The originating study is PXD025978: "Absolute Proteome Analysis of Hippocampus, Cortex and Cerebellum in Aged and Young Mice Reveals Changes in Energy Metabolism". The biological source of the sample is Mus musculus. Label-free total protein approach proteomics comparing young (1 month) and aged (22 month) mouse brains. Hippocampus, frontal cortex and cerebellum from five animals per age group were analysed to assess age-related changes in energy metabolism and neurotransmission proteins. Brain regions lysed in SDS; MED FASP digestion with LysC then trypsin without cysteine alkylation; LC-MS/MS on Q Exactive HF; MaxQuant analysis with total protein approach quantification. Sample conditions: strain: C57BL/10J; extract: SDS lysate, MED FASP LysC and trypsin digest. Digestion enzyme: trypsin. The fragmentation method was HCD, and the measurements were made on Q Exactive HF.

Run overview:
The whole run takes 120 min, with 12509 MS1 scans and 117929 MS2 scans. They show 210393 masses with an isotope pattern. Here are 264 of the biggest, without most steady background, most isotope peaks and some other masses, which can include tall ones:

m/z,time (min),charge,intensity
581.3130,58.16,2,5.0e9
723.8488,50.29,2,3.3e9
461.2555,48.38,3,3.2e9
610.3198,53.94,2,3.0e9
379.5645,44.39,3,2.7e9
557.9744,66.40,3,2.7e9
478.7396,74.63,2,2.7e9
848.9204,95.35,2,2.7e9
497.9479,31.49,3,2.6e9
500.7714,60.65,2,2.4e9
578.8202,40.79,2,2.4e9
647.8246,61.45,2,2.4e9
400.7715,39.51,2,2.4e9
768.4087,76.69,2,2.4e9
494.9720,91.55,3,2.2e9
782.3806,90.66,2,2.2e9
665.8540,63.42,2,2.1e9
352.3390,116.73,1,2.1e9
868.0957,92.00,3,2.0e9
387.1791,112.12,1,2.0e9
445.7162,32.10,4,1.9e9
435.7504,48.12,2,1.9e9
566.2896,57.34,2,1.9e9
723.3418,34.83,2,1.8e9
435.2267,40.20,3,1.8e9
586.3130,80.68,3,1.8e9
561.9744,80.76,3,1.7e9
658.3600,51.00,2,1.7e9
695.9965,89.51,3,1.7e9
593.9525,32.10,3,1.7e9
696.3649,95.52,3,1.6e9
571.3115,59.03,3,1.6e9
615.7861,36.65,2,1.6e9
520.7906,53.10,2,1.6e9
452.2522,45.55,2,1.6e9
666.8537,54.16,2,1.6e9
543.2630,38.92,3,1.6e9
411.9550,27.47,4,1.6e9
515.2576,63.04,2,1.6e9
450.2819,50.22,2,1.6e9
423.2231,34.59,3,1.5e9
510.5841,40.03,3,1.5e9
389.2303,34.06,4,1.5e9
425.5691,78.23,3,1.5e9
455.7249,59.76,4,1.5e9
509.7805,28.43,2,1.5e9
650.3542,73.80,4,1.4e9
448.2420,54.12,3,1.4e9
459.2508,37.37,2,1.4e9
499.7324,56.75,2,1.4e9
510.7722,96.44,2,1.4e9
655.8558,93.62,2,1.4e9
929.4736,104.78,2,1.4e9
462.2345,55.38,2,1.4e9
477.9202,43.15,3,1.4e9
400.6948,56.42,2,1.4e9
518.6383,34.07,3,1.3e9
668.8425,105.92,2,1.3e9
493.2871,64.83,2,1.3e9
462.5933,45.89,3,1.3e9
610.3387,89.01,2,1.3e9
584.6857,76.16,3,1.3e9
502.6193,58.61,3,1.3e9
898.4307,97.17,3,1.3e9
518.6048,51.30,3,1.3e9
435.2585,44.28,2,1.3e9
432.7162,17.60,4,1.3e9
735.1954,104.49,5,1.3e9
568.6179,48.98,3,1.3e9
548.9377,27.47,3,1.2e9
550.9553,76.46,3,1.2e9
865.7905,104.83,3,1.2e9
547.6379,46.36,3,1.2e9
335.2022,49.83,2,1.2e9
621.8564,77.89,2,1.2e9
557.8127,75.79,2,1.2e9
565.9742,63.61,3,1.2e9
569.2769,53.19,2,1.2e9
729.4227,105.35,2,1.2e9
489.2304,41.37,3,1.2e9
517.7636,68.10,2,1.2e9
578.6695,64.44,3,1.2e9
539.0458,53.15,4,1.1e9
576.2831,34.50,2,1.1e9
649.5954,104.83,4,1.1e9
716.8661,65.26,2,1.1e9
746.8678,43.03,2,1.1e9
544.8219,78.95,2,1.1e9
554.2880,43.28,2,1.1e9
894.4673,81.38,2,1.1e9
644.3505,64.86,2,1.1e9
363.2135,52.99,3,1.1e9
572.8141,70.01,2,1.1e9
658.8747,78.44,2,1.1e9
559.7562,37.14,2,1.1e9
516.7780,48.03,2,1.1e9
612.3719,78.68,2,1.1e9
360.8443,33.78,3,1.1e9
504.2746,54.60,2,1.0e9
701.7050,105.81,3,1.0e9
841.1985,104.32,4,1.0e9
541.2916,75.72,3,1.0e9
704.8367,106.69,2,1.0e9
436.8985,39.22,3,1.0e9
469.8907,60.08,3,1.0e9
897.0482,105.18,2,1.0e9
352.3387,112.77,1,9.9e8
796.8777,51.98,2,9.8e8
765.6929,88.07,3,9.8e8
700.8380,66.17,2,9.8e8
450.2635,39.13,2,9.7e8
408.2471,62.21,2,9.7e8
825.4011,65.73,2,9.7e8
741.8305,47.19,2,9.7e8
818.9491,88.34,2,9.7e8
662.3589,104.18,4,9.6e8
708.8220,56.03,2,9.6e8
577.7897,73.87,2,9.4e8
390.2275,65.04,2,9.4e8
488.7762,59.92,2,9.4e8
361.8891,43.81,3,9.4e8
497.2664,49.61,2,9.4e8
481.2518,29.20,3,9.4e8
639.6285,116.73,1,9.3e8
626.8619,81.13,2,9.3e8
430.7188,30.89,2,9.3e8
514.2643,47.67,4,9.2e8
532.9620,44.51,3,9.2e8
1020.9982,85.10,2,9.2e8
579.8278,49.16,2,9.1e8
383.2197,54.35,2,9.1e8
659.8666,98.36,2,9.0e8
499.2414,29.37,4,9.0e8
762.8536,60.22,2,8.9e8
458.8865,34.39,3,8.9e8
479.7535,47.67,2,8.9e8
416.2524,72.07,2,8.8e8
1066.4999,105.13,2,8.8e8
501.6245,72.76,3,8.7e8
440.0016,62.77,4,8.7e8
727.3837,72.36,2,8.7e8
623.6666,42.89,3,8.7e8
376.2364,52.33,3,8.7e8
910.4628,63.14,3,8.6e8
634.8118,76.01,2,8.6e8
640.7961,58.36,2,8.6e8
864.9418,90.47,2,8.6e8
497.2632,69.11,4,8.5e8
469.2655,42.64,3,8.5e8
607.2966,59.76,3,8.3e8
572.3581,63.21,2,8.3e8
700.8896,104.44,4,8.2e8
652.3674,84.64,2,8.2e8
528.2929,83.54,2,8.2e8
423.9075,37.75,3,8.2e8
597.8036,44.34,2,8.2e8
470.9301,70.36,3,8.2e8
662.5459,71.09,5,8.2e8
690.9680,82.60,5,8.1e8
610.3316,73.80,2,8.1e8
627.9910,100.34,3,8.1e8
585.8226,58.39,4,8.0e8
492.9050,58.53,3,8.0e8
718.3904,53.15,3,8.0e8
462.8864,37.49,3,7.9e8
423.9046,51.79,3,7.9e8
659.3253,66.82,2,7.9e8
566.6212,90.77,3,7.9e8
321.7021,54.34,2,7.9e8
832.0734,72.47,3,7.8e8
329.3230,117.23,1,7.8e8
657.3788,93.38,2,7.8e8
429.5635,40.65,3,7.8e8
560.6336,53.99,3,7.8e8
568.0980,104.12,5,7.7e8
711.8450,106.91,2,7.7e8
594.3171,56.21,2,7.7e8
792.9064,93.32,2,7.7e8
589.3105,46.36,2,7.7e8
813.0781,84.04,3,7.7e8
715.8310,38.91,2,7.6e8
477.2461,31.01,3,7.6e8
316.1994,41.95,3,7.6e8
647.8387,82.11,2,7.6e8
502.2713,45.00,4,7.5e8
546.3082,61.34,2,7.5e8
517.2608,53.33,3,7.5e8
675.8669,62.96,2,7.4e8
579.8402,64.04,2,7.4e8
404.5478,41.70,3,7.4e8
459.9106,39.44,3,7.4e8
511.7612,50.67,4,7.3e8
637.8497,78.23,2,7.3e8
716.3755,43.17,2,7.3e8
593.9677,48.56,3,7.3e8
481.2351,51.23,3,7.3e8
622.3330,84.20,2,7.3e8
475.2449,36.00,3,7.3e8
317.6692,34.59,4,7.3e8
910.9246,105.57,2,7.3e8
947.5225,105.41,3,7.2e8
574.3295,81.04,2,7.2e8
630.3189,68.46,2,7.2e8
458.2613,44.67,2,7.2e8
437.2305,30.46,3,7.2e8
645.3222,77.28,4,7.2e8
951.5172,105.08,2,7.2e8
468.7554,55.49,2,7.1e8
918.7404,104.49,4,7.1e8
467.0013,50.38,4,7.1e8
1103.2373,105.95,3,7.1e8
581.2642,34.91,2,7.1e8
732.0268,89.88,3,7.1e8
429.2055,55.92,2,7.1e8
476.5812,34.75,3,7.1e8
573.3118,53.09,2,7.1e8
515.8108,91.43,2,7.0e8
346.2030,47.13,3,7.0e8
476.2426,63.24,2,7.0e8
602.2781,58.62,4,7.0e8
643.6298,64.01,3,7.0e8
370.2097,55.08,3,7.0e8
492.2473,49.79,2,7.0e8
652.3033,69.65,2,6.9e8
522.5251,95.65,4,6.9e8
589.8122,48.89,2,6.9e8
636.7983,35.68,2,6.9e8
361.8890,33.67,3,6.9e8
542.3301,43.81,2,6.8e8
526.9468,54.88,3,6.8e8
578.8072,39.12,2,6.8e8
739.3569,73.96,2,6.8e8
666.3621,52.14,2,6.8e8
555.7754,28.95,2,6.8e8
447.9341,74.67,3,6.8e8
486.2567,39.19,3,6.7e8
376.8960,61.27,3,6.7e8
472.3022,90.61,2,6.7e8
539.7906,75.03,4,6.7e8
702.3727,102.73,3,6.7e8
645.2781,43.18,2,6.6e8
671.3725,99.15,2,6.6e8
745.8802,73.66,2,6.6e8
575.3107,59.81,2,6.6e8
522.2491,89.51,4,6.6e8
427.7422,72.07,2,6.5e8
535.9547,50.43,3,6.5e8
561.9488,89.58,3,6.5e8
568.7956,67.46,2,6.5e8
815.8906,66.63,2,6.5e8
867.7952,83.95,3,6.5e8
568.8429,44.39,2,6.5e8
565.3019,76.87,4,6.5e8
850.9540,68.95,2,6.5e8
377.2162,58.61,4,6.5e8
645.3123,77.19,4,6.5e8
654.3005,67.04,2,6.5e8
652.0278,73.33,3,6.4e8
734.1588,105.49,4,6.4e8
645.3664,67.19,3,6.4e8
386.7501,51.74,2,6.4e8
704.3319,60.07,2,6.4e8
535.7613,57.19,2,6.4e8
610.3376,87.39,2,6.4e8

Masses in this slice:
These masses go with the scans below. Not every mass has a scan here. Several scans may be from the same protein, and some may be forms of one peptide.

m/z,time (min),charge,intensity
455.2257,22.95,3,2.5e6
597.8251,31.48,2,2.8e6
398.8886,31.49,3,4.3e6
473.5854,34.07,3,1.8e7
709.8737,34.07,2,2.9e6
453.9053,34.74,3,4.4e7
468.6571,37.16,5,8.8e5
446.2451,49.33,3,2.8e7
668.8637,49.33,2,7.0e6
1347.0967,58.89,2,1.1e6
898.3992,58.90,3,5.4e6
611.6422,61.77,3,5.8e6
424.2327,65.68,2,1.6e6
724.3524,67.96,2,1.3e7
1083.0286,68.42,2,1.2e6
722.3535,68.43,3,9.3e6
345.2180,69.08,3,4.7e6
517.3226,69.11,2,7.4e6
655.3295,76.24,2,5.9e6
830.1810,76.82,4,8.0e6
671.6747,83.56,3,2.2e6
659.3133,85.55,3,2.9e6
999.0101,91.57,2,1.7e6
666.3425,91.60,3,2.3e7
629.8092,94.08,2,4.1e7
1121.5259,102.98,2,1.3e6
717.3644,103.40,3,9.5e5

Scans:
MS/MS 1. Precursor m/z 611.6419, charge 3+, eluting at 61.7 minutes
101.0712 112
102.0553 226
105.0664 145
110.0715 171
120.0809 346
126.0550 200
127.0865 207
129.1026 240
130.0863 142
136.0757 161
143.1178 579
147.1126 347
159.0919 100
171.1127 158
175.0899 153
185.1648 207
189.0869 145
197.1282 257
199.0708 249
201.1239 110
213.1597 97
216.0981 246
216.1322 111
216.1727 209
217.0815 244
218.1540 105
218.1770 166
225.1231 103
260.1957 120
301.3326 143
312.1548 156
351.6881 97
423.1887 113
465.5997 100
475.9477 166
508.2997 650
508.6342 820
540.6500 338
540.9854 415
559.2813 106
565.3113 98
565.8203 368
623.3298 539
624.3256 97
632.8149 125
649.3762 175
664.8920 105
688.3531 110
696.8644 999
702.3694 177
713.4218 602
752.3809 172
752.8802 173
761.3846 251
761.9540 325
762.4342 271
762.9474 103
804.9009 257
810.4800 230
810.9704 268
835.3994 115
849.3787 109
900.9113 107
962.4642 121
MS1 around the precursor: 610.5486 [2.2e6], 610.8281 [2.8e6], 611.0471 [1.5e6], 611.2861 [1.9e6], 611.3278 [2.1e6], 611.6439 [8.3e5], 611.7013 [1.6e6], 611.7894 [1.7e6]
Leading candidate: (pyro)-QLSEFDTEREQLRAK
Chance of being right: 99%
Ions assigned: Q immonium = 101.07 | E immonium = 102.06 | F immonium = 120.08 | y1-H2O = 129.10 | y1-NH3 = 130.09 | y1 = 147.11 | a2 = 197.13 | y2-NH3 = 201.12 | b2 = 225.12 | b3 = 312.15 | b4-H2O = 423.19 | y9++ = 565.82 | y10++ = 623.33 | y11-NH3++ = 688.35 | y11++ = 696.86 | y12-H2O++ = 752.38 | y12-H2O++ isotope = 752.88 | y12++ = 761.38 | y13++ = 804.90 | b14-NH3++ = 835.40

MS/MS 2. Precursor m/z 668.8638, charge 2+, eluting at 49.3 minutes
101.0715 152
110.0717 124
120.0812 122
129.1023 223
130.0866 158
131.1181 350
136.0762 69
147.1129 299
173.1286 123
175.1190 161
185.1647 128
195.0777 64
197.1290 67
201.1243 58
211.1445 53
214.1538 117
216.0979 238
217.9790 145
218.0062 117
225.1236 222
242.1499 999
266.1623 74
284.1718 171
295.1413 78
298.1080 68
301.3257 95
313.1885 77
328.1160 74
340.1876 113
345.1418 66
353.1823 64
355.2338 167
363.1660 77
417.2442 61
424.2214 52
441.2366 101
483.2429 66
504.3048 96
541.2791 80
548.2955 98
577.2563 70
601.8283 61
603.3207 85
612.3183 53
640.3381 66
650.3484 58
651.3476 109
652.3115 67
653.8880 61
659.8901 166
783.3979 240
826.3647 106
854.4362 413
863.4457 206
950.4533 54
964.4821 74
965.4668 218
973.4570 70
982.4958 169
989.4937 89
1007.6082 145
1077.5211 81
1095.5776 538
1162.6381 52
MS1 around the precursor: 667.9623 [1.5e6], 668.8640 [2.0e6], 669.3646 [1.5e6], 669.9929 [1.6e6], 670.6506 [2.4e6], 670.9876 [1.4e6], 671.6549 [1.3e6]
Leading candidate: LQLQALEQEHK
Chance of being right: 99%
Ions assigned: Q immonium = 101.07 | H immonium = 110.07 | y1-H2O = 129.10 | y1-NH3 = 130.09 | y1 = 147.11 | a2 = 214.15 | b2-NH3 = 225.12 | b2 = 242.15 | y2-H2O = 266.16 | y2 = 284.17 | int. LQA = 313.19 | b3 = 355.23 | y8-NH3++ = 483.24 | y9++ = 548.30 | y10-H2O++ = 603.32 | y10++ = 612.32 | y5-H2O = 652.31 | y6 = 783.40 | y7 = 854.44 | y8-H2O = 964.48 | y8-NH3 = 965.47 | y8 = 982.50 | y9 = 1095.58

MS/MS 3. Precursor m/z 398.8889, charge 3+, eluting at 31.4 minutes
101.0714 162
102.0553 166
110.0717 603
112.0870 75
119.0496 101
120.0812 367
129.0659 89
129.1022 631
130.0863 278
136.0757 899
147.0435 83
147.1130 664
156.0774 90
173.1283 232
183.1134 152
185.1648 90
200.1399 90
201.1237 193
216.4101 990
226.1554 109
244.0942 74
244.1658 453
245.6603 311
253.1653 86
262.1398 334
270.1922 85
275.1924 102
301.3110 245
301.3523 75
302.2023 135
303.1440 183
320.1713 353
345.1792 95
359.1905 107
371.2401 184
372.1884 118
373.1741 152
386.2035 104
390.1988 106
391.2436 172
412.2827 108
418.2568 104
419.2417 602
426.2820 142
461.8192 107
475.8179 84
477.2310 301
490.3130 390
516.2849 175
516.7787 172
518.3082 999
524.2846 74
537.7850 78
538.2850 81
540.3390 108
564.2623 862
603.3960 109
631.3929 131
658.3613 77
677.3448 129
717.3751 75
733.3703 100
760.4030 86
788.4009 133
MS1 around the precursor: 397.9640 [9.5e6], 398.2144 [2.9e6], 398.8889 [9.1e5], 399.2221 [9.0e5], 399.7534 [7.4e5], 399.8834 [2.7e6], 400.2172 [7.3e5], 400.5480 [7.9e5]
Leading candidate: YRVVLSSQDK
Chance of being right: 99%
Ions assigned: Q immonium = 101.07 | R-NH3 immonium = 112.09 | y1-H2O = 129.10 | y1-NH3 = 130.09 | Y immonium = 136.08 | y1 = 147.11 | int. LS-CO = 173.13 | int. LS-H2O = 183.11 | int. LS = 201.12 | int. QD = 244.09 | y2 = 262.14 | b2-NH3 = 303.14 | b2 = 320.17 | y3-H2O = 372.19 | y3-NH3 = 373.17 | y3 = 390.20 | a3 = 391.24 | b3 = 419.24 | y4 = 477.23 | a4 = 490.31 | b4 = 518.31 | y5 = 564.26 | a5 = 603.40 | b5 = 631.39 | y6 = 677.34

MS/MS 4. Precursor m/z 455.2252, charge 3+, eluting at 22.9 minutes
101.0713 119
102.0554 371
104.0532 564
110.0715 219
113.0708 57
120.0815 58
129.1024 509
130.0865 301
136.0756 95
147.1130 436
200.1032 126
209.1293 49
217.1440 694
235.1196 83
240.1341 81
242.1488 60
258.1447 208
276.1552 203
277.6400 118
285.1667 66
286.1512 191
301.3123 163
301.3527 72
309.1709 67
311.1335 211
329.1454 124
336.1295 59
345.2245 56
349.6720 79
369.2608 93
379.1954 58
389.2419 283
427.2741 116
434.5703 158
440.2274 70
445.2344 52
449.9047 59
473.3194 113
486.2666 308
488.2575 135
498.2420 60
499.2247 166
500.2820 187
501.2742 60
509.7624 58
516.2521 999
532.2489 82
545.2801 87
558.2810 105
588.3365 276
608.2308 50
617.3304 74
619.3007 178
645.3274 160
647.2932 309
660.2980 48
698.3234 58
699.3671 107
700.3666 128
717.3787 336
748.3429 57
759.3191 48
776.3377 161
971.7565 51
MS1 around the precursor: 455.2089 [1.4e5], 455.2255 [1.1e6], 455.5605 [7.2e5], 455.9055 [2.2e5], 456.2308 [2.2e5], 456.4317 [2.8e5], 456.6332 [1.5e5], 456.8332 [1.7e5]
Leading candidate: QRSSGMEAQLEK
Chance of being right: 99%
Ions assigned: a1 = 101.07 | E immonium = 102.06 | M immonium = 104.05 | y1-H2O = 129.10 | y1-NH3 = 130.09 | y1 = 147.11 | int. AQ = 200.10 | int. QL = 242.15 | y2-H2O = 258.14 | y2 = 276.16 | b2 = 285.17 | int. EAQ-H2O = 311.13 | int. EAQ = 329.15 | y3 = 389.24 | a5 = 488.26 | b5-H2O = 498.24 | b5-NH3 = 499.22 | b5 = 516.25 | y5 = 588.34 | a6 = 619.30 | b6 = 647.29 | y6-H2O = 699.37 | y6 = 717.38 | a7 = 748.34 | b7 = 776.34

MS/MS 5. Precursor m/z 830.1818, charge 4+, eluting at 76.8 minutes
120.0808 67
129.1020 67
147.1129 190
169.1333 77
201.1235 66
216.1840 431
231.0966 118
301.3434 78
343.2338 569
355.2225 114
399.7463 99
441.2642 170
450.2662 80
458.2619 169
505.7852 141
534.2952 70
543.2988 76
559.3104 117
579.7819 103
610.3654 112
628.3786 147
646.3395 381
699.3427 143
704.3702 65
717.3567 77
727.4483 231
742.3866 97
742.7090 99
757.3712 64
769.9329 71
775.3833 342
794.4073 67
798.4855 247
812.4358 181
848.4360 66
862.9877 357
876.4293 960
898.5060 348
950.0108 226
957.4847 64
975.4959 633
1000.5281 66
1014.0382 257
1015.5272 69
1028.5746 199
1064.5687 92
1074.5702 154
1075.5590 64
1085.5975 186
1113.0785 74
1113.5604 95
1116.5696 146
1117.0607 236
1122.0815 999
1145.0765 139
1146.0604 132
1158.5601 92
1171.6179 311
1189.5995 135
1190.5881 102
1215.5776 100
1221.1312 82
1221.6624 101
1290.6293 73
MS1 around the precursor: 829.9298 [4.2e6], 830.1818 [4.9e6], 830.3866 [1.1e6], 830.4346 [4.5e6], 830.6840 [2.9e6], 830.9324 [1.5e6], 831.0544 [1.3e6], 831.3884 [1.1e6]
Leading candidate: RLASISVATEGPVTRSVACQTDVVTESTDPVK isolated at M+1
Chance of being right: 99%
Ions assigned: y1-H2O = 129.10 | y1 = 147.11 | int. SI = 201.12 | int. TE = 231.10 | y3 = 343.23 | b7-H2O++ = 355.22 | b8++ = 399.75 | b9-H2O++ = 441.26 | b9++ = 450.27 | y4 = 458.26 | b10-H2O++ = 505.79 | b11-H2O++ = 534.30 | b11++ = 543.30 | y5 = 559.31 | b6-H2O = 610.37 | b6 = 628.38 | y6 = 646.34 | b7 = 727.45 | y7-H2O = 757.37 | b15++ = 769.93 | y7 = 775.38 | b8 = 798.49 | b17++ = 862.99 | y8 = 876.43 | b18++ = 898.51 | b19++ = 950.01 | y9-H2O = 957.48 | y9 = 975.50 | b20++ = 1014.04 | b10 = 1028.57 | b21++ = 1064.57 | y10 = 1074.57 | b11 = 1085.60 | b22-H2O++ = 1113.08 | b22-NH3++ = 1113.56 | y21++ = 1116.57 | b22++ = 1122.08 | y22++ = 1145.08 | b23++ = 1171.62 | y11 = 1189.60 | b24++ = 1221.13 | y12 = 1290.63

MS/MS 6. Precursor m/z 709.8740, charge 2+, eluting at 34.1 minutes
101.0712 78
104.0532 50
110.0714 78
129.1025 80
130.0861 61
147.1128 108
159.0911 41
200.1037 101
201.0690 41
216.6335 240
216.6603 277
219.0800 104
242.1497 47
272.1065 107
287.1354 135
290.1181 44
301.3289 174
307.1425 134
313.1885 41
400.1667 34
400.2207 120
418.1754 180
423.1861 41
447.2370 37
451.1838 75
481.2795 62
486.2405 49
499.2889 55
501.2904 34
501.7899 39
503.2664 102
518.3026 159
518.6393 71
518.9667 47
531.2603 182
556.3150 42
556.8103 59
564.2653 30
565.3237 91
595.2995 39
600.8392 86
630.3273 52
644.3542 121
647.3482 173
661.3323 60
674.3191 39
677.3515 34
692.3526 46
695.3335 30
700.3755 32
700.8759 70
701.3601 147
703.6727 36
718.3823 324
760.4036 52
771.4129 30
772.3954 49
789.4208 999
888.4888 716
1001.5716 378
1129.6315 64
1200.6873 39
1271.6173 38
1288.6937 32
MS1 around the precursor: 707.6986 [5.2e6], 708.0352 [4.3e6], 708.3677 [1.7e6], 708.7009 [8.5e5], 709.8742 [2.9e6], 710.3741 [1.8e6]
Leading candidate: MSAQLVAAESRQK
Chance of being right: 99%
Ions assigned: Q immonium = 101.07 | M immonium = 104.05 | y1-H2O = 129.10 | y1-NH3 = 130.09 | y1 = 147.11 | int. AQ = 200.10 | b2-H2O = 201.07 | b2 = 219.08 | int. QL = 242.15 | b3-H2O = 272.11 | int. SAQ = 287.14 | b3 = 290.12 | int. AQL = 313.19 | b4-H2O = 400.17 | int. SAQL = 400.22 | b4 = 418.18 | y9++ = 501.29 | y9++ isotope = 501.79 | a5 = 503.27 | y4 = 518.30 | b5 = 531.26 | y10-H2O++ = 556.32 | y10-NH3++ = 556.81 | y10++ = 565.32 | y11++ = 600.84 | b6 = 630.33 | y12++ = 644.35 | y5 = 647.35 | y6-H2O = 700.38 | parent-H2O++ = 700.88 | b7 = 701.36 | y6 = 718.38 | y7-H2O = 771.41 | b8 = 772.40 | y7 = 789.42 | y8 = 888.49 | y9 = 1001.57 | y10 = 1129.63

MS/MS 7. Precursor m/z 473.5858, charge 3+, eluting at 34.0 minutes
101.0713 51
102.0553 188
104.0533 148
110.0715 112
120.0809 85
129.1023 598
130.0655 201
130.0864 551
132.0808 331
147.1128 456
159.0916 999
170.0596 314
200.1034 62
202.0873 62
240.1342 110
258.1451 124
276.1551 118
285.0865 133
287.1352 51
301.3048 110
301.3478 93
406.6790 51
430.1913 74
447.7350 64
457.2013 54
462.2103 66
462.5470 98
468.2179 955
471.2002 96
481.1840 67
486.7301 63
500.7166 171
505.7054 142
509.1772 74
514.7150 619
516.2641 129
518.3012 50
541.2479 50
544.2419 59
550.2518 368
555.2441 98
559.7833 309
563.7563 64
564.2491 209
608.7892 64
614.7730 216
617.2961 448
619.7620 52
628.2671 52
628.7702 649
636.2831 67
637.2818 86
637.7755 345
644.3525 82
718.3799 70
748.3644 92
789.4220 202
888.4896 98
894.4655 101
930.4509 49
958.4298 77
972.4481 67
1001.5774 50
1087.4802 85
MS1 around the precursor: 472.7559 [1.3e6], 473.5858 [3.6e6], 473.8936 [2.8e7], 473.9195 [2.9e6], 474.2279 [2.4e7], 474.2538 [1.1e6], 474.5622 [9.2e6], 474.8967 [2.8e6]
The same neutral mass as scan 6, at another charge and at about the same time. The peaks in common include scan 6's y1, y4, y6, y7, y8, y9 and y12++.
Leading candidate: MSAQLVAAESRQK
Chance of being right: 99%
Ions assigned: Q immonium = 101.07 | E immonium = 102.06 | M immonium = 104.05 | y1-H2O = 129.10 | y1-NH3 = 130.09 | y1 = 147.11 | y2-NH3 = 258.15 | y4 = 518.30 | y12++ = 644.35 | y6 = 718.38 | y7 = 789.42 | y8 = 888.49 | y9 = 1001.58

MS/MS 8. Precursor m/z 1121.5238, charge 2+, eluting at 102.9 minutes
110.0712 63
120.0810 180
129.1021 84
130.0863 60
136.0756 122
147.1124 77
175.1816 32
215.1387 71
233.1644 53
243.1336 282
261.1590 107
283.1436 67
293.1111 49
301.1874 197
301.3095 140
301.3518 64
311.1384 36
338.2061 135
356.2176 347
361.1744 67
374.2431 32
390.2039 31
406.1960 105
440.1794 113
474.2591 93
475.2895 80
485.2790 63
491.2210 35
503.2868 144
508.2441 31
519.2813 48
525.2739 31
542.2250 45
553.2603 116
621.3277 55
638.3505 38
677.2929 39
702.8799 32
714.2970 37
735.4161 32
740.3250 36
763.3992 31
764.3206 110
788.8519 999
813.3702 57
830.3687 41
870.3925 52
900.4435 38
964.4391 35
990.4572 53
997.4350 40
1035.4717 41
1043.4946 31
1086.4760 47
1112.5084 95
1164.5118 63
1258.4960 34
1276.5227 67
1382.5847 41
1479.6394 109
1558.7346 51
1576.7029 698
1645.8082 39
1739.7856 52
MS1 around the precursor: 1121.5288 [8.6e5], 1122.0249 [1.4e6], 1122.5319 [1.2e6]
Leading candidate: ELLFYPPSMEATVSGESCPGK
Chance of being right: 99%
Ions assigned: F immonium = 120.08 | y1-H2O = 129.10 | y1-NH3 = 130.09 | Y immonium = 136.08 | y1 = 147.11 | a2 = 215.14 | int. LF-CO = 233.16 | b2 = 243.13 | int. LF = 261.16 | int. FY-CO = 283.14 | y3 = 301.19 | int. FY = 311.14 | b3-H2O = 338.21 | b3 = 356.22 | int. LLF = 374.24 | a4 = 475.29 | b4-H2O = 485.28 | y5 = 491.22 | b4 = 503.29 | int. PPSME = 542.23 | y7 = 677.29 | y15++ = 740.33 | b6 = 763.40 | y8 = 764.32 | y16++ = 788.85 | y17++ = 870.39 | y10 = 964.44 | y11 = 1035.47 | parent-H2O++ = 1112.51 | y12 = 1164.51 | y14 = 1382.58 | y15 = 1479.64 | y16 = 1576.70 | y17 = 1739.79

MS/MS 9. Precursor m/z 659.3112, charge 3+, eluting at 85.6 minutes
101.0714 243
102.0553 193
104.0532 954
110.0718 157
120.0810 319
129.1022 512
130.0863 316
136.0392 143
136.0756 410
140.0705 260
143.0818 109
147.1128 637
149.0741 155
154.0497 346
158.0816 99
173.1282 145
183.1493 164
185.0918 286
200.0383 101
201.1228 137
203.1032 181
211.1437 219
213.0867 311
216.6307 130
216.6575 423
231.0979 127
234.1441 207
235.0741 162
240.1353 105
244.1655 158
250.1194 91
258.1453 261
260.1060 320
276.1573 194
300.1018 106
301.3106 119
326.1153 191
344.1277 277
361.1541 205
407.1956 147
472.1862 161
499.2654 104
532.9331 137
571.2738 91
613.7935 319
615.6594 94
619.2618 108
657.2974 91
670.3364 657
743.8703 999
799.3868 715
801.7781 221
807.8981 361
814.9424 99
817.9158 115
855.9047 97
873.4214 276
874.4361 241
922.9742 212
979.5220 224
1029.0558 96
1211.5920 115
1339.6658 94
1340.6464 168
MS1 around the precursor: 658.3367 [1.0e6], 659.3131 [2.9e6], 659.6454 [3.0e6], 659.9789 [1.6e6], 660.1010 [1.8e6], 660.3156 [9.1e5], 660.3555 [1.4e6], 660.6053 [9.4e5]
Leading candidate: ETMQFLNDRLASYMEK
Chance of being right: 99%
Ions assigned: Q immonium = 101.07 | a1 = 102.06 | M immonium = 104.05 | F immonium = 120.08 | y1-H2O = 129.10 | y1-NH3 = 130.09 | Y immonium = 136.08 | y1 = 147.11 | a2 = 203.10 | b2-H2O = 213.09 | b2 = 231.10 | y2-H2O = 258.15 | int. MQ = 260.11 | y2 = 276.16 | b3-H2O = 344.13 | int. TMQ = 361.15 | y3 = 407.20 | b4-H2O = 472.19 | y8++ = 499.27 | y10++ = 613.79 | b5-H2O = 619.26 | y5 = 657.30 | y11++ = 670.34 | y12++ = 743.87 | y13-NH3++ = 799.39 | y13++ = 807.90 | y14++ = 873.42 | y11 = 1339.67

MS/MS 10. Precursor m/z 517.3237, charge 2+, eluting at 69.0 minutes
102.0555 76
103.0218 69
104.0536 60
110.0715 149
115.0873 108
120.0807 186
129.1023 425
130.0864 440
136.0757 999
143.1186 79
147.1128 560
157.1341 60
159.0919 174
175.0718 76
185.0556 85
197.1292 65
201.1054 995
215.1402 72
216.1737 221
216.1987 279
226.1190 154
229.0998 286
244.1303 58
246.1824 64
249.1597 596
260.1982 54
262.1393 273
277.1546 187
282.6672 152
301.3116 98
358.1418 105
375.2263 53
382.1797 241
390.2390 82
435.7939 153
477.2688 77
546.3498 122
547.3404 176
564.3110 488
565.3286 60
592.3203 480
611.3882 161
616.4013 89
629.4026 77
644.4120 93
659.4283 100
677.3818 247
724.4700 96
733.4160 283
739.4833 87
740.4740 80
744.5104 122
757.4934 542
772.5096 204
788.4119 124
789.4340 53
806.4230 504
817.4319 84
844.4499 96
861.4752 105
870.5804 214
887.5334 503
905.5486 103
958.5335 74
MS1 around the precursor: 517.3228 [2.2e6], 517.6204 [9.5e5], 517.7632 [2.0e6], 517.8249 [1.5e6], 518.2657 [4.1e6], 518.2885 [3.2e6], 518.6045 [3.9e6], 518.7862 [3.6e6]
Leading candidate: YLLRLLDK
Chance of being right: 99%
Ions assigned: y1-H2O = 129.10 | y1-NH3 = 130.09 | Y immonium = 136.08 | y1 = 147.11 | y2-H2O = 244.13 | a2 = 249.16 | y2 = 262.14 | b2 = 277.15 | y3 = 375.23 | b3 = 390.24 | y7++ = 435.79 | b4 = 546.35 | y5 = 644.41 | b5 = 659.43 | y6-H2O = 739.48 | y6-NH3 = 740.47 | a6 = 744.51 | y6 = 757.49 | b6 = 772.51 | y7 = 870.58 | b7 = 887.53

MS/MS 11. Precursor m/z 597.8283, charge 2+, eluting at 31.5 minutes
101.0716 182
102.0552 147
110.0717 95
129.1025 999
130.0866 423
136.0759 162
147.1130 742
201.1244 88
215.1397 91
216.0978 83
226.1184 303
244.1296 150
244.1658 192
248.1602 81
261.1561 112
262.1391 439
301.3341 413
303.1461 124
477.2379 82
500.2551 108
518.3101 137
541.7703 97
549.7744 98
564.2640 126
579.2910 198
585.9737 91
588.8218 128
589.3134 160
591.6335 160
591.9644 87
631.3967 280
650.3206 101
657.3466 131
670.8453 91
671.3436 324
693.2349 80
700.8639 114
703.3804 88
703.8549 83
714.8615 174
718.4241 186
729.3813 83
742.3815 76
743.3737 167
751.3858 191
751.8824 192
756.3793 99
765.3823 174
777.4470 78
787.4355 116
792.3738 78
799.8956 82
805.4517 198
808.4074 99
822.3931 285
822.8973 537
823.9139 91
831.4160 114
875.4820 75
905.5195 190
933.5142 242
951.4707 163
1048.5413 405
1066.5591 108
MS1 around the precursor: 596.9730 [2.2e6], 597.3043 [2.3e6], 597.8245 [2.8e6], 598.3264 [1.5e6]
The same neutral mass as scan 3, in a different charge state and at about the same time. Shared peaks include that scan's b4, b5, y1, y2 and y5.
Leading candidate: YRVVLSSQDK
Chance of being right: 99%
Ions assigned: Q immonium = 101.07 | y1-H2O = 129.10 | y1-NH3 = 130.09 | Y immonium = 136.08 | y1 = 147.11 | y2-H2O = 244.13 | y2 = 262.14 | b2-NH3 = 303.15 | b4 = 518.31 | y5 = 564.26 | parent-H2O++ = 588.82 | parent-NH3++ = 589.31 | b5 = 631.40 | b6 = 718.42 | b7-H2O = 787.44 | b7 = 805.45 | y8 = 875.48 | a8 = 905.52 | b8 = 933.51 | b9 = 1048.54

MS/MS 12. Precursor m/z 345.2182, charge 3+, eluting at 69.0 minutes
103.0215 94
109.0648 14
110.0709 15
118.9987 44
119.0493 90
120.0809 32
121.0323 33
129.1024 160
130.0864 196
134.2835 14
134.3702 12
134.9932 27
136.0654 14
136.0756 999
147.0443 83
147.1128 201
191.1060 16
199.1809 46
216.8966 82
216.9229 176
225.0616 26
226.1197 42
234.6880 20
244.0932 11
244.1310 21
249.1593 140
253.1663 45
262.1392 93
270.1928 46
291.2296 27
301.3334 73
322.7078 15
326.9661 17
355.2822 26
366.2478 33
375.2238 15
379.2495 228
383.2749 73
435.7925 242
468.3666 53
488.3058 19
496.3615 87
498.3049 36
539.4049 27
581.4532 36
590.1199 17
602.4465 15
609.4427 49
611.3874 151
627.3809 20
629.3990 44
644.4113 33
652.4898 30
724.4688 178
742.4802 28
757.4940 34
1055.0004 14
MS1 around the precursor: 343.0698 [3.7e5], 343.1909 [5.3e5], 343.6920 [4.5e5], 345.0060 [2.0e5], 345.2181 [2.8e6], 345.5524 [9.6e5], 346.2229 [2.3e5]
Same neutral mass as scan 10, in a different charge state and at about the same time. Recurring here: that scan's y1, y2, y3, y5, y6 and y7++.
Leading candidate: YLLRLLDK
Chance of being right: 99%
Ions assigned: y1-H2O = 129.10 | y1-NH3 = 130.09 | Y immonium = 136.08 | y1 = 147.11 | y2-H2O = 244.13 | a2 = 249.16 | y2 = 262.14 | int. LR = 270.19 | y5++ = 322.71 | y3 = 375.22 | y6++ = 379.25 | int. LLR = 383.27 | y7++ = 435.79 | y4 = 488.31 | int. LLRL = 496.36 | int. RLLD = 498.30 | y5-NH3 = 627.38 | y5 = 644.41 | y6 = 757.49

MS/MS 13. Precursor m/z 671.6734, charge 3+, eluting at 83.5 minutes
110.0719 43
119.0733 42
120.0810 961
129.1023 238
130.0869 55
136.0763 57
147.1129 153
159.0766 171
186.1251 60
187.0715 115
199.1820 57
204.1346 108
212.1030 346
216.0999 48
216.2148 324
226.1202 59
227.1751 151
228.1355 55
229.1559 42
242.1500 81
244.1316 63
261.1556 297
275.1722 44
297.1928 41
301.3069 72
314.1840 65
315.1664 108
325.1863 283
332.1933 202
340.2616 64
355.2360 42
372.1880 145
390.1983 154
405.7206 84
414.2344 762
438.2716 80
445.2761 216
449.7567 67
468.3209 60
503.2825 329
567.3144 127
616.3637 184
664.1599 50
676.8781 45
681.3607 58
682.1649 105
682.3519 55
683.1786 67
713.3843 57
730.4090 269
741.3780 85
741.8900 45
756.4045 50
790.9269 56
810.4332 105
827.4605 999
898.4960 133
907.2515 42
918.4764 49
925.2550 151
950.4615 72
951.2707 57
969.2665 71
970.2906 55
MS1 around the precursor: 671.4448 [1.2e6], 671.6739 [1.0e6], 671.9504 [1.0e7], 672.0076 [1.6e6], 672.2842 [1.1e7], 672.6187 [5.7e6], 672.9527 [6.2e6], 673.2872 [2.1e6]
Leading candidate: IGDM(ox)VEFRGPSGLLSYAGK
Chance of being right: 90%
Ions assigned: F immonium = 120.08 | y1-H2O = 129.10 | y1-NH3 = 130.09 | Y immonium = 136.08 | y1 = 147.11 | y2-H2O = 186.13 | y2 = 204.13 | y3 = 275.17 | y13++ = 676.88 | y15++ = 790.93 | y18++ = 950.46

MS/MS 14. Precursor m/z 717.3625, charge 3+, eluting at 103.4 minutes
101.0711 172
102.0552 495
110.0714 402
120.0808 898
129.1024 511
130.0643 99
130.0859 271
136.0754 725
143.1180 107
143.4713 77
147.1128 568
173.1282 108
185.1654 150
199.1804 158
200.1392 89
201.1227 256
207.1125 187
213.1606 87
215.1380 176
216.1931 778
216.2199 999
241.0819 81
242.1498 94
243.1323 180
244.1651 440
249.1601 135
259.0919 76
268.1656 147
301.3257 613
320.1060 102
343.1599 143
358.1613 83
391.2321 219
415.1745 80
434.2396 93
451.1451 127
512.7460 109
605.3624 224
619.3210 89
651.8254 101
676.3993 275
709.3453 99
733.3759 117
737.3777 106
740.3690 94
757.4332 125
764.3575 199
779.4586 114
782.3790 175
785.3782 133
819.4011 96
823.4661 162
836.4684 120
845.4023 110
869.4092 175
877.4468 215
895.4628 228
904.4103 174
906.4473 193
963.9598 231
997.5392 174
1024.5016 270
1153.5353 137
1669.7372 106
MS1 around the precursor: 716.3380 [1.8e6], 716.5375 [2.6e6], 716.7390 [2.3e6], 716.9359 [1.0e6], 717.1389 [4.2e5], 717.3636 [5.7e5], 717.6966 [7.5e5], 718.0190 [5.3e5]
Leading candidate: EDNPRGLLEESSFATLFPK
Chance of being right: 99%
Ions assigned: a1 = 102.06 | F immonium = 120.08 | y1-H2O = 129.10 | y1-NH3 = 130.09 | y1 = 147.11 | y2 = 244.17 | y3 = 391.23 | y5 = 605.36 | y6 = 676.40 | b7-H2O = 764.36 | b7 = 782.38 | y7 = 823.47 | b8-H2O = 877.45 | b8 = 895.46 | y9 = 997.54 | b9 = 1024.50 | b10 = 1153.54

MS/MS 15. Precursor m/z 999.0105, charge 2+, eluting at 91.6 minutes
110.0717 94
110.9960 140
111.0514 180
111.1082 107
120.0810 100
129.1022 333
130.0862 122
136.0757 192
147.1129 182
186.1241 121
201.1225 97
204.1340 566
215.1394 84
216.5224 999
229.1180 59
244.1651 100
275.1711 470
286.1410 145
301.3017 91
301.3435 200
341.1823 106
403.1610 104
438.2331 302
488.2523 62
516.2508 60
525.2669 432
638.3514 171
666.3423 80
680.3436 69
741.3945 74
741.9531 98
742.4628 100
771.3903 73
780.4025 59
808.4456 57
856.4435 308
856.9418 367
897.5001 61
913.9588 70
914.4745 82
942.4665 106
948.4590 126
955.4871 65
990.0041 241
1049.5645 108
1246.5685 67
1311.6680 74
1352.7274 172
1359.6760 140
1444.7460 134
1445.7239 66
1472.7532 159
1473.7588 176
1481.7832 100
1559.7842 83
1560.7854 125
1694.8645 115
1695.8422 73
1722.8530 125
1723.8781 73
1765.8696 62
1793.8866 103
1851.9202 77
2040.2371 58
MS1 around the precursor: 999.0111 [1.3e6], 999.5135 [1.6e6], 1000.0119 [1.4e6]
Against scan 13, the neutral mass is about 15.99 Da lighter. The peaks in common include that scan's y1, y2 and y3. Moved by the same mass, divided by the ion's charge: that scan's y18++ to 942.47.
Leading candidate: IGDMVEFRGPSGLLSYAGK
Chance of being right: 99%
Ions assigned: F immonium = 120.08 | y1-H2O = 129.10 | y1-NH3 = 130.09 | Y immonium = 136.08 | y1 = 147.11 | y2-H2O = 186.12 | int. LS = 201.12 | y2 = 204.13 | int. VE = 229.12 | y3 = 275.17 | b3 = 286.14 | y4 = 438.23 | y10-NH3++ = 488.25 | b5 = 516.25 | y5 = 525.27 | y6 = 638.35 | b13++ = 680.34 | y14++ = 741.39 | b15-H2O++ = 771.39 | b15++ = 780.40 | y8 = 808.45 | y16++ = 856.44 | y16++ isotope = 856.94 | y17++ = 913.96 | y18++ = 942.47 | b8 = 948.46 | parent-H2O++ = 990.00 | y11 = 1049.56 | b12 = 1246.57 | y13 = 1352.73 | b13 = 1359.68 | b14 = 1472.75 | b14 isotope = 1473.76 | y14 = 1481.78 | b15 = 1559.78 | b15 isotope = 1560.79 | y16-NH3 = 1694.86 | b16 = 1722.85 | b17 = 1793.89

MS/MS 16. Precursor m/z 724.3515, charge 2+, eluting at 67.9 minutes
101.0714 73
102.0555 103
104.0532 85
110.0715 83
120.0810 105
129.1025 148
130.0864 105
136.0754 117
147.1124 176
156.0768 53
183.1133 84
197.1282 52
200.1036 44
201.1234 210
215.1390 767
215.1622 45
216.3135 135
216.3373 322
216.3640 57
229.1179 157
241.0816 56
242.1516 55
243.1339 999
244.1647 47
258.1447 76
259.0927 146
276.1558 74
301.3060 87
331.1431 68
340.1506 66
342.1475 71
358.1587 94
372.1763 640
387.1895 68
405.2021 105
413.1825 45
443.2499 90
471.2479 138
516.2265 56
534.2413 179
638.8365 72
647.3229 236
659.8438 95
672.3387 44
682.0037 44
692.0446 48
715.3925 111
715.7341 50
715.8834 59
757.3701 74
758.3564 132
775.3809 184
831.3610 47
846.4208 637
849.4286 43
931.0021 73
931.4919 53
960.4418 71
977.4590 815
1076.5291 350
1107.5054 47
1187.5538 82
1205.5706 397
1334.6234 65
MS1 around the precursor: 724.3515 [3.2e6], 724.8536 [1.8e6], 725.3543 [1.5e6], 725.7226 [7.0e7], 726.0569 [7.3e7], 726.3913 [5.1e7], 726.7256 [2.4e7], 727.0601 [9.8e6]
Leading candidate: LEEVMAQLEEEK
Chance of being right: 99%
Ions assigned: Q immonium = 101.07 | E immonium = 102.06 | M immonium = 104.05 | y1-H2O = 129.10 | y1-NH3 = 130.09 | y1 = 147.11 | int. AQ = 200.10 | int. EV-CO = 201.12 | a2 = 215.14 | int. EV = 229.12 | int. EE-H2O = 241.08 | int. QL = 242.15 | b2 = 243.13 | y2-H2O = 258.14 | int. EE = 259.09 | y2 = 276.16 | int. MAQ = 331.14 | int. EEV-H2O = 340.15 | int. EEV = 358.16 | b3 = 372.18 | y3-H2O = 387.19 | y3 = 405.20 | a4 = 443.25 | b4 = 471.25 | y4-H2O = 516.23 | y4 = 534.24 | y5 = 647.32 | y6-H2O = 757.37 | y6-NH3 = 758.36 | y6 = 775.38 | y7 = 846.42 | y8-NH3 = 960.44 | y8 = 977.46 | y9 = 1076.53 | y10-H2O = 1187.55 | y10 = 1205.57 | y11 = 1334.62

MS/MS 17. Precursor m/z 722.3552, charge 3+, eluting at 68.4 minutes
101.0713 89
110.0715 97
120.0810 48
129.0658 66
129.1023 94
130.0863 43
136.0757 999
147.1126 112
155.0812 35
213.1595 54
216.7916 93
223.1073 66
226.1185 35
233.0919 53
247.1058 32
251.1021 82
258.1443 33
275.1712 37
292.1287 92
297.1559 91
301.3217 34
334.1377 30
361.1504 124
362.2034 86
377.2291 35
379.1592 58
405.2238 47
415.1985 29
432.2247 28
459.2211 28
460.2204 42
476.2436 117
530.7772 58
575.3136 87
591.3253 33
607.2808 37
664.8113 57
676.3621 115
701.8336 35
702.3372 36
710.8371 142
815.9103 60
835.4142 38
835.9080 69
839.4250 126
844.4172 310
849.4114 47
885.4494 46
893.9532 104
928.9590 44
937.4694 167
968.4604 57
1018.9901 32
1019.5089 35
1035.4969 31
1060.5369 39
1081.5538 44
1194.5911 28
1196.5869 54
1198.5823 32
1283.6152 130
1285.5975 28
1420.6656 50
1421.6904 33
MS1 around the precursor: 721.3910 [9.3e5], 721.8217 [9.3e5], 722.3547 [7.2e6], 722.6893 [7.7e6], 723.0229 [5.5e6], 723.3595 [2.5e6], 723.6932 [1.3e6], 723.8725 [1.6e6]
Leading candidate: GAYSVGPLHSDLEYTVNSQK
Chance of being right: 99%
Ions assigned: a2 = 101.07 | H immonium = 110.07 | b2 = 129.07 | y1-H2O = 129.10 | y1-NH3 = 130.09 | Y immonium = 136.08 | y1 = 147.11 | int. GP = 155.08 | int. YS-CO = 223.11 | int. YS-H2O = 233.09 | int. YS = 251.10 | y2-NH3 = 258.14 | y2 = 275.17 | b3 = 292.13 | b4-H2O = 361.15 | y3 = 362.20 | b4 = 379.16 | int. GPLH = 405.22 | y4-NH3 = 459.22 | b5-H2O = 460.22 | y4 = 476.24 | y5 = 575.31 | y6 = 676.36 | y12-H2O++ = 701.83 | y12-H2O++ isotope = 702.34 | y12++ = 710.84 | y14++ = 815.91 | y15-H2O++ = 835.41 | y15-NH3++ = 835.91 | y7 = 839.43 | y15++ = 844.42 | y16-NH3++ = 885.45 | y16++ = 893.95 | y17-NH3++ = 928.96 | y17++ = 937.47 | y8 = 968.46 | y18++ = 1018.99 | y9 = 1081.55 | y10 = 1196.59 | y11 = 1283.62 | y12 = 1420.67

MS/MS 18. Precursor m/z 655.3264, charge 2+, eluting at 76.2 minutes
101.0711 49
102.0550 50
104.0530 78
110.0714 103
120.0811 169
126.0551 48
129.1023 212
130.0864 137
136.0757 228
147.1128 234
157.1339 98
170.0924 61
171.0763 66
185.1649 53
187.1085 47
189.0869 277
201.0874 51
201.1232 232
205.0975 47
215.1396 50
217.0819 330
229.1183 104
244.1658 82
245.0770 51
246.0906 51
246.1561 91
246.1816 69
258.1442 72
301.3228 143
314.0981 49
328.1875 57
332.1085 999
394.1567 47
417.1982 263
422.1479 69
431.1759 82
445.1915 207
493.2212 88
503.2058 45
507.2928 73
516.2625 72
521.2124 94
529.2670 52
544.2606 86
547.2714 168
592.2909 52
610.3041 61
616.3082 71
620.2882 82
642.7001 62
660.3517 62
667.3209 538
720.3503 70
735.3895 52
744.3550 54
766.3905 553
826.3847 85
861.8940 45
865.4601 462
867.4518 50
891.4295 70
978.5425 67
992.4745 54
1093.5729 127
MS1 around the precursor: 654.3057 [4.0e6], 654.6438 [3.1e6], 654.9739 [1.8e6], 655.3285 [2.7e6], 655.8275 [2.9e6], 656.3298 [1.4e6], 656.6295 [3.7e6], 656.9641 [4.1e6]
Leading candidate: SEDIVVGCGGFVK
Chance of being right: 99%
Ions assigned: E immonium = 102.06 | F immonium = 120.08 | y1-H2O = 129.10 | y1-NH3 = 130.09 | y1 = 147.11 | a2 = 189.09 | int. DI-CO = 201.12 | int. GF = 205.10 | b2 = 217.08 | int. DI = 229.12 | int. ED = 245.08 | y2 = 246.18 | b3-H2O = 314.10 | int. DIV = 328.19 | b3 = 332.11 | a4 = 417.20 | b4 = 445.19 | y5 = 507.29 | a5 = 516.26 | b5 = 544.26 | y6 = 610.30 | y7 = 667.32 | y8 = 766.39 | y9 = 865.46 | y10 = 978.54 | y11 = 1093.57

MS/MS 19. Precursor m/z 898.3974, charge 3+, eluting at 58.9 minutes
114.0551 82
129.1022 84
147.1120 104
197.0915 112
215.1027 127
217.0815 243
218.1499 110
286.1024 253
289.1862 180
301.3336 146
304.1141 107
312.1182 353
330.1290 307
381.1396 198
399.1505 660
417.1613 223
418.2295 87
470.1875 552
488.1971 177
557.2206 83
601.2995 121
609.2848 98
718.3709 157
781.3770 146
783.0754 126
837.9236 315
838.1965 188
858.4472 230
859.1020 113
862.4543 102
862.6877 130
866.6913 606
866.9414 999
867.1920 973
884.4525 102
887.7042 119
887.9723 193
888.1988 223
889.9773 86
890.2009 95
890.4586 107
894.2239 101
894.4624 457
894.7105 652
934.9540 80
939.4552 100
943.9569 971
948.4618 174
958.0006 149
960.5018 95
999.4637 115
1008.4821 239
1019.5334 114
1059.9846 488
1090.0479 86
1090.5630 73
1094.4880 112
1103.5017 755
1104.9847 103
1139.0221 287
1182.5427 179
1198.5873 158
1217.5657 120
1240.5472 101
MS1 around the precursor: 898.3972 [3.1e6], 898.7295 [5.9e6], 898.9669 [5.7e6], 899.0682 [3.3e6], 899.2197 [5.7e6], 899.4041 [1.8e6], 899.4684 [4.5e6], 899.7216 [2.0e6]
Leading candidate: (ac)-ATDSASCEPDLSRTPGDTEGATAEAAK
Chance of being right: 99%
Ions assigned: b1 = 114.06 | y1-H2O = 129.10 | y1 = 147.11 | b2-H2O = 197.09 | b2 = 215.10 | int. TD = 217.08 | y2 = 218.15 | int. TDS-H2O = 286.10 | y3 = 289.19 | int. TDS = 304.11 | b3-H2O = 312.12 | b3 = 330.13 | b4-H2O = 399.15 | b4 = 417.16 | y4 = 418.23 | b5-H2O = 470.19 | b5 = 488.20 | b6-H2O = 557.22 | y13++ = 609.28 | y8 = 718.37 | y16++ = 781.38 | y17++ = 837.92 | y19-H2O++ = 934.95 | y19++ = 943.96 | y10 = 948.46 | y20-H2O++ = 999.46 | y20++ = 1008.48 | y21++ = 1059.98 | y22-H2O++ = 1094.49 | y22++ = 1103.50 | y23++ = 1139.02 | y24++ = 1182.54 | y13 = 1217.57

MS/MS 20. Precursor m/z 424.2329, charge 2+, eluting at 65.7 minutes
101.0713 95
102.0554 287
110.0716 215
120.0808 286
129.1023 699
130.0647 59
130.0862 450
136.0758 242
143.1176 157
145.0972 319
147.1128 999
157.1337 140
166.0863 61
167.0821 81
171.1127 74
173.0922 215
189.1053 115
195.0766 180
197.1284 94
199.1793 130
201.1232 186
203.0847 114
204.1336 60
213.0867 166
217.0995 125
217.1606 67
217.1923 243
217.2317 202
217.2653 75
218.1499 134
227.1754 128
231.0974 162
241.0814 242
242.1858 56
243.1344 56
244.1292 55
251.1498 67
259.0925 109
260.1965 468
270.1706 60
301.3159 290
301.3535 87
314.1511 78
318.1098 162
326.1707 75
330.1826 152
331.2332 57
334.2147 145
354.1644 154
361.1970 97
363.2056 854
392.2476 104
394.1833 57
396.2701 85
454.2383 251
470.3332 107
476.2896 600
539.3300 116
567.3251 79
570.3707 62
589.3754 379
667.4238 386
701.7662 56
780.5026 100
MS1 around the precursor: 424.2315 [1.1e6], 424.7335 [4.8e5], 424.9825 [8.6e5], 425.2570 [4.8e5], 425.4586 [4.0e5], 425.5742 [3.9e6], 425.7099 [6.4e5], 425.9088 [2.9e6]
Leading candidate: EELLCLK
Chance of being right: 70%
Alternative assignments: EELICLK (30%)
Leucine and isoleucine cannot be told apart here.
Ions assigned (best match): a1 = 102.06 | y1-H2O = 129.10 | y1-NH3 = 130.09 | y1 = 147.11 | a2 = 231.10 | b2-H2O = 241.08 | y2-H2O = 242.19 | b2 = 259.09 | y2 = 260.20 | int. LLC = 330.18 | b3-H2O = 354.16 | y3 = 363.21 | y4 = 476.29 | y5 = 589.38

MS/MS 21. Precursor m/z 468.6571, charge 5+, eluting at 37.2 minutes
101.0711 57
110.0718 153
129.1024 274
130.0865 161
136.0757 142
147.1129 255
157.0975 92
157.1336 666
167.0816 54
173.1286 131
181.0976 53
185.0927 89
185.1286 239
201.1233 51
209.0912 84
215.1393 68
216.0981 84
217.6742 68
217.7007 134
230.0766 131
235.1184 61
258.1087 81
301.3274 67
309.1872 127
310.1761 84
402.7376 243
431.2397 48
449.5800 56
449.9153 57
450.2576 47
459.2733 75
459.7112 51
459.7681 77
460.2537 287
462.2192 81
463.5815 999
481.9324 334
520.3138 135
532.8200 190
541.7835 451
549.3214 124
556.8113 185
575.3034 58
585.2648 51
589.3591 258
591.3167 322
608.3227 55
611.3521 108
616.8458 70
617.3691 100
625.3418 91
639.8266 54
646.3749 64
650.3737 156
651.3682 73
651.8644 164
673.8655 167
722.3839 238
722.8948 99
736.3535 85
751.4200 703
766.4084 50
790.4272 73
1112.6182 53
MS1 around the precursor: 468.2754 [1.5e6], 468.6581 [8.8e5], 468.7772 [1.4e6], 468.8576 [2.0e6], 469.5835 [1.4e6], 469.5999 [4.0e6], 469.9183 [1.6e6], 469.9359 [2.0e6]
Leading candidate: KPGLSQTPSPPHPQLRASNAGAK
Chance of being right: 90%
Ions assigned: Q immonium = 101.07 | H immonium = 110.07 | y1-H2O = 129.10 | y1-NH3 = 130.09 | y1 = 147.11 | y2-NH3 = 201.12 | y13+++ = 449.58 | y13+++ isotope = 449.92 | y5 = 460.25 | y14+++ = 481.93 | y11++ = 556.81 | b6 = 611.35 | y12++ = 625.34 | y13++ = 673.87 | y11 = 1112.62

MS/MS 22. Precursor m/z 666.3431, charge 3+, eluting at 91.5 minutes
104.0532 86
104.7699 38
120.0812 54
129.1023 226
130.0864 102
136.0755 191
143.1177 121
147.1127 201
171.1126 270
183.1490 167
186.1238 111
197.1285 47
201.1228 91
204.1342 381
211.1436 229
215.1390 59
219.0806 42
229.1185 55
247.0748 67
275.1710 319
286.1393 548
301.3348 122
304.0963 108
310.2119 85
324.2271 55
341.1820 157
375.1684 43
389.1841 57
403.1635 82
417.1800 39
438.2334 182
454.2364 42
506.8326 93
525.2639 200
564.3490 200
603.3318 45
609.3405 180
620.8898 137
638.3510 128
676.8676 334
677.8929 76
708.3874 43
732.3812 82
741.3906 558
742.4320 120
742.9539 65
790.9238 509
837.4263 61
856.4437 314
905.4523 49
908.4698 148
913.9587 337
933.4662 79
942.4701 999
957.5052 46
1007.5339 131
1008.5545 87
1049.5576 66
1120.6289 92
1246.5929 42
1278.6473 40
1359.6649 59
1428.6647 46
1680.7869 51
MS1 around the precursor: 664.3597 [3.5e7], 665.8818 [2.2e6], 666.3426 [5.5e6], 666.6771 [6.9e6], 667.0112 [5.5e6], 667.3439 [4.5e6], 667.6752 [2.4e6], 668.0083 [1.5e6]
The same neutral mass as scan 15, in a different charge state and at about the same time. Recurring here: that scan's y4, y5, y6, y11, y14++, y16++, y17++ and y18++.
Leading candidate: IGDMVEFRGPSGLLSYAGK
Chance of being right: 99%
Ions assigned: M immonium = 104.05 | F immonium = 120.08 | y1-H2O = 129.10 | y1-NH3 = 130.09 | Y immonium = 136.08 | a2 = 143.12 | y1 = 147.11 | b2 = 171.11 | y2-H2O = 186.12 | int. LS = 201.12 | y2 = 204.13 | int. DM-CO = 219.08 | int. VE = 229.12 | int. DM = 247.07 | y3 = 275.17 | b3 = 286.14 | int. GDM = 304.10 | a4 = 389.18 | int. GDMV = 403.16 | b4 = 417.18 | y4 = 438.23 | y5 = 525.26 | y12++ = 603.33 | y6 = 638.35 | y13++ = 676.87 | y14-H2O++ = 732.38 | y14++ = 741.39 | y15++ = 790.92 | y16++ = 856.44 | y17-NH3++ = 905.45 | y17++ = 913.96 | y18-H2O++ = 933.47 | y18++ = 942.47 | y11 = 1049.56 | b12 = 1246.59 | b13 = 1359.66

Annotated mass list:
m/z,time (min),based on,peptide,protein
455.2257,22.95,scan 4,QRSSGMEAQLEK,Cttnbp2
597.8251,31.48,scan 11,YRVVLSSQDK,Nomo1
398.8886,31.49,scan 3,YRVVLSSQDK,Nomo1
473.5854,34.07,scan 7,MSAQLVAAESRQK,Cttnbp2
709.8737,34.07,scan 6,MSAQLVAAESRQK,Cttnbp2
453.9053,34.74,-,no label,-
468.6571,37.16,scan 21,KPGLSQTPSPPHPQLRASNAGAK,Cttnbp2
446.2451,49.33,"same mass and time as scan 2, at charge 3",LQLQALEQEHK,Cttnbp2
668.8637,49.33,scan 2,LQLQALEQEHK,Cttnbp2
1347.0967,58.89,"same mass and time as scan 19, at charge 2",(ac)-ATDSASCEPDLSRTPGDTEGATAEAAK,Cttnbp2
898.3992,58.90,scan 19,(ac)-ATDSASCEPDLSRTPGDTEGATAEAAK,Cttnbp2
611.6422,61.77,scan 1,(pyro)-QLSEFDTEREQLRAK,Cttnbp2
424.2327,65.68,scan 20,EELLCLK (I or L uncertain),"Krt34 (or a close relative), a contaminant"
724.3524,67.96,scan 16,LEEVMAQLEEEK,Cttnbp2
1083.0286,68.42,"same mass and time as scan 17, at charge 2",GAYSVGPLHSDLEYTVNSQK,Nomo1
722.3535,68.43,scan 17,GAYSVGPLHSDLEYTVNSQK,Nomo1
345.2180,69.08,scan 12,YLLRLLDK,Cyb5r1
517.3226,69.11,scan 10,YLLRLLDK,Cyb5r1
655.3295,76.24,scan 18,SEDIVVGCGGFVK,Nomo1
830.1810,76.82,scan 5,RLASISVATEGPVTRSVACQTDVVTESTDPVK isolated at M+1,Cttnbp2
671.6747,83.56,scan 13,IGDM(ox)VEFRGPSGLLSYAGK,Cyb5r1
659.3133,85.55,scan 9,ETMQFLNDRLASYMEK,"Krt34 (or a close relative), a contaminant"
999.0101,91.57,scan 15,IGDMVEFRGPSGLLSYAGK,Cyb5r1
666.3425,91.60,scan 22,IGDMVEFRGPSGLLSYAGK,Cyb5r1
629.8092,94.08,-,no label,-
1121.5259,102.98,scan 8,ELLFYPPSMEATVSGESCPGK,Nomo1
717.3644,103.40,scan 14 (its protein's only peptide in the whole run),EDNPRGLLEESSFATLFPK,Krr1 (rests on one peptide)

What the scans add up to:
- Scans 1, 2, 4, 5, 6, 7, 16, 19 and 21: 8 peptides of Cortactin-binding protein 2 (Cttnbp2, B9EJA2). These scans cover residues 2-28, 124-136, 143-153, 191-202, 217-243, 288-319 and 546-568 of its 1648 residues.
- Scans 3, 8, 11, 17 and 18: 4 peptides of BOS complex subunit NOMO1 (Nomo1, Q6GQT9). These scans cover residues 24-36, 421-430, 763-783 and 828-847 of its 1214 residues.
- Scans 9 and 20: 2 peptides of Keratin, type I cuticular Ha4 (Krt34, Q9D646), a common contaminant. These scans cover residues 58-73 and 185-191 of its 392 residues. Each could also come from a close relative.
- Scans 10, 12, 13, 15 and 22: 2 peptides of NADH-cytochrome b5 reductase 1 (Cyb5r1, Q9DB73). These scans cover residues 47-54 and 140-158 of its 305 residues.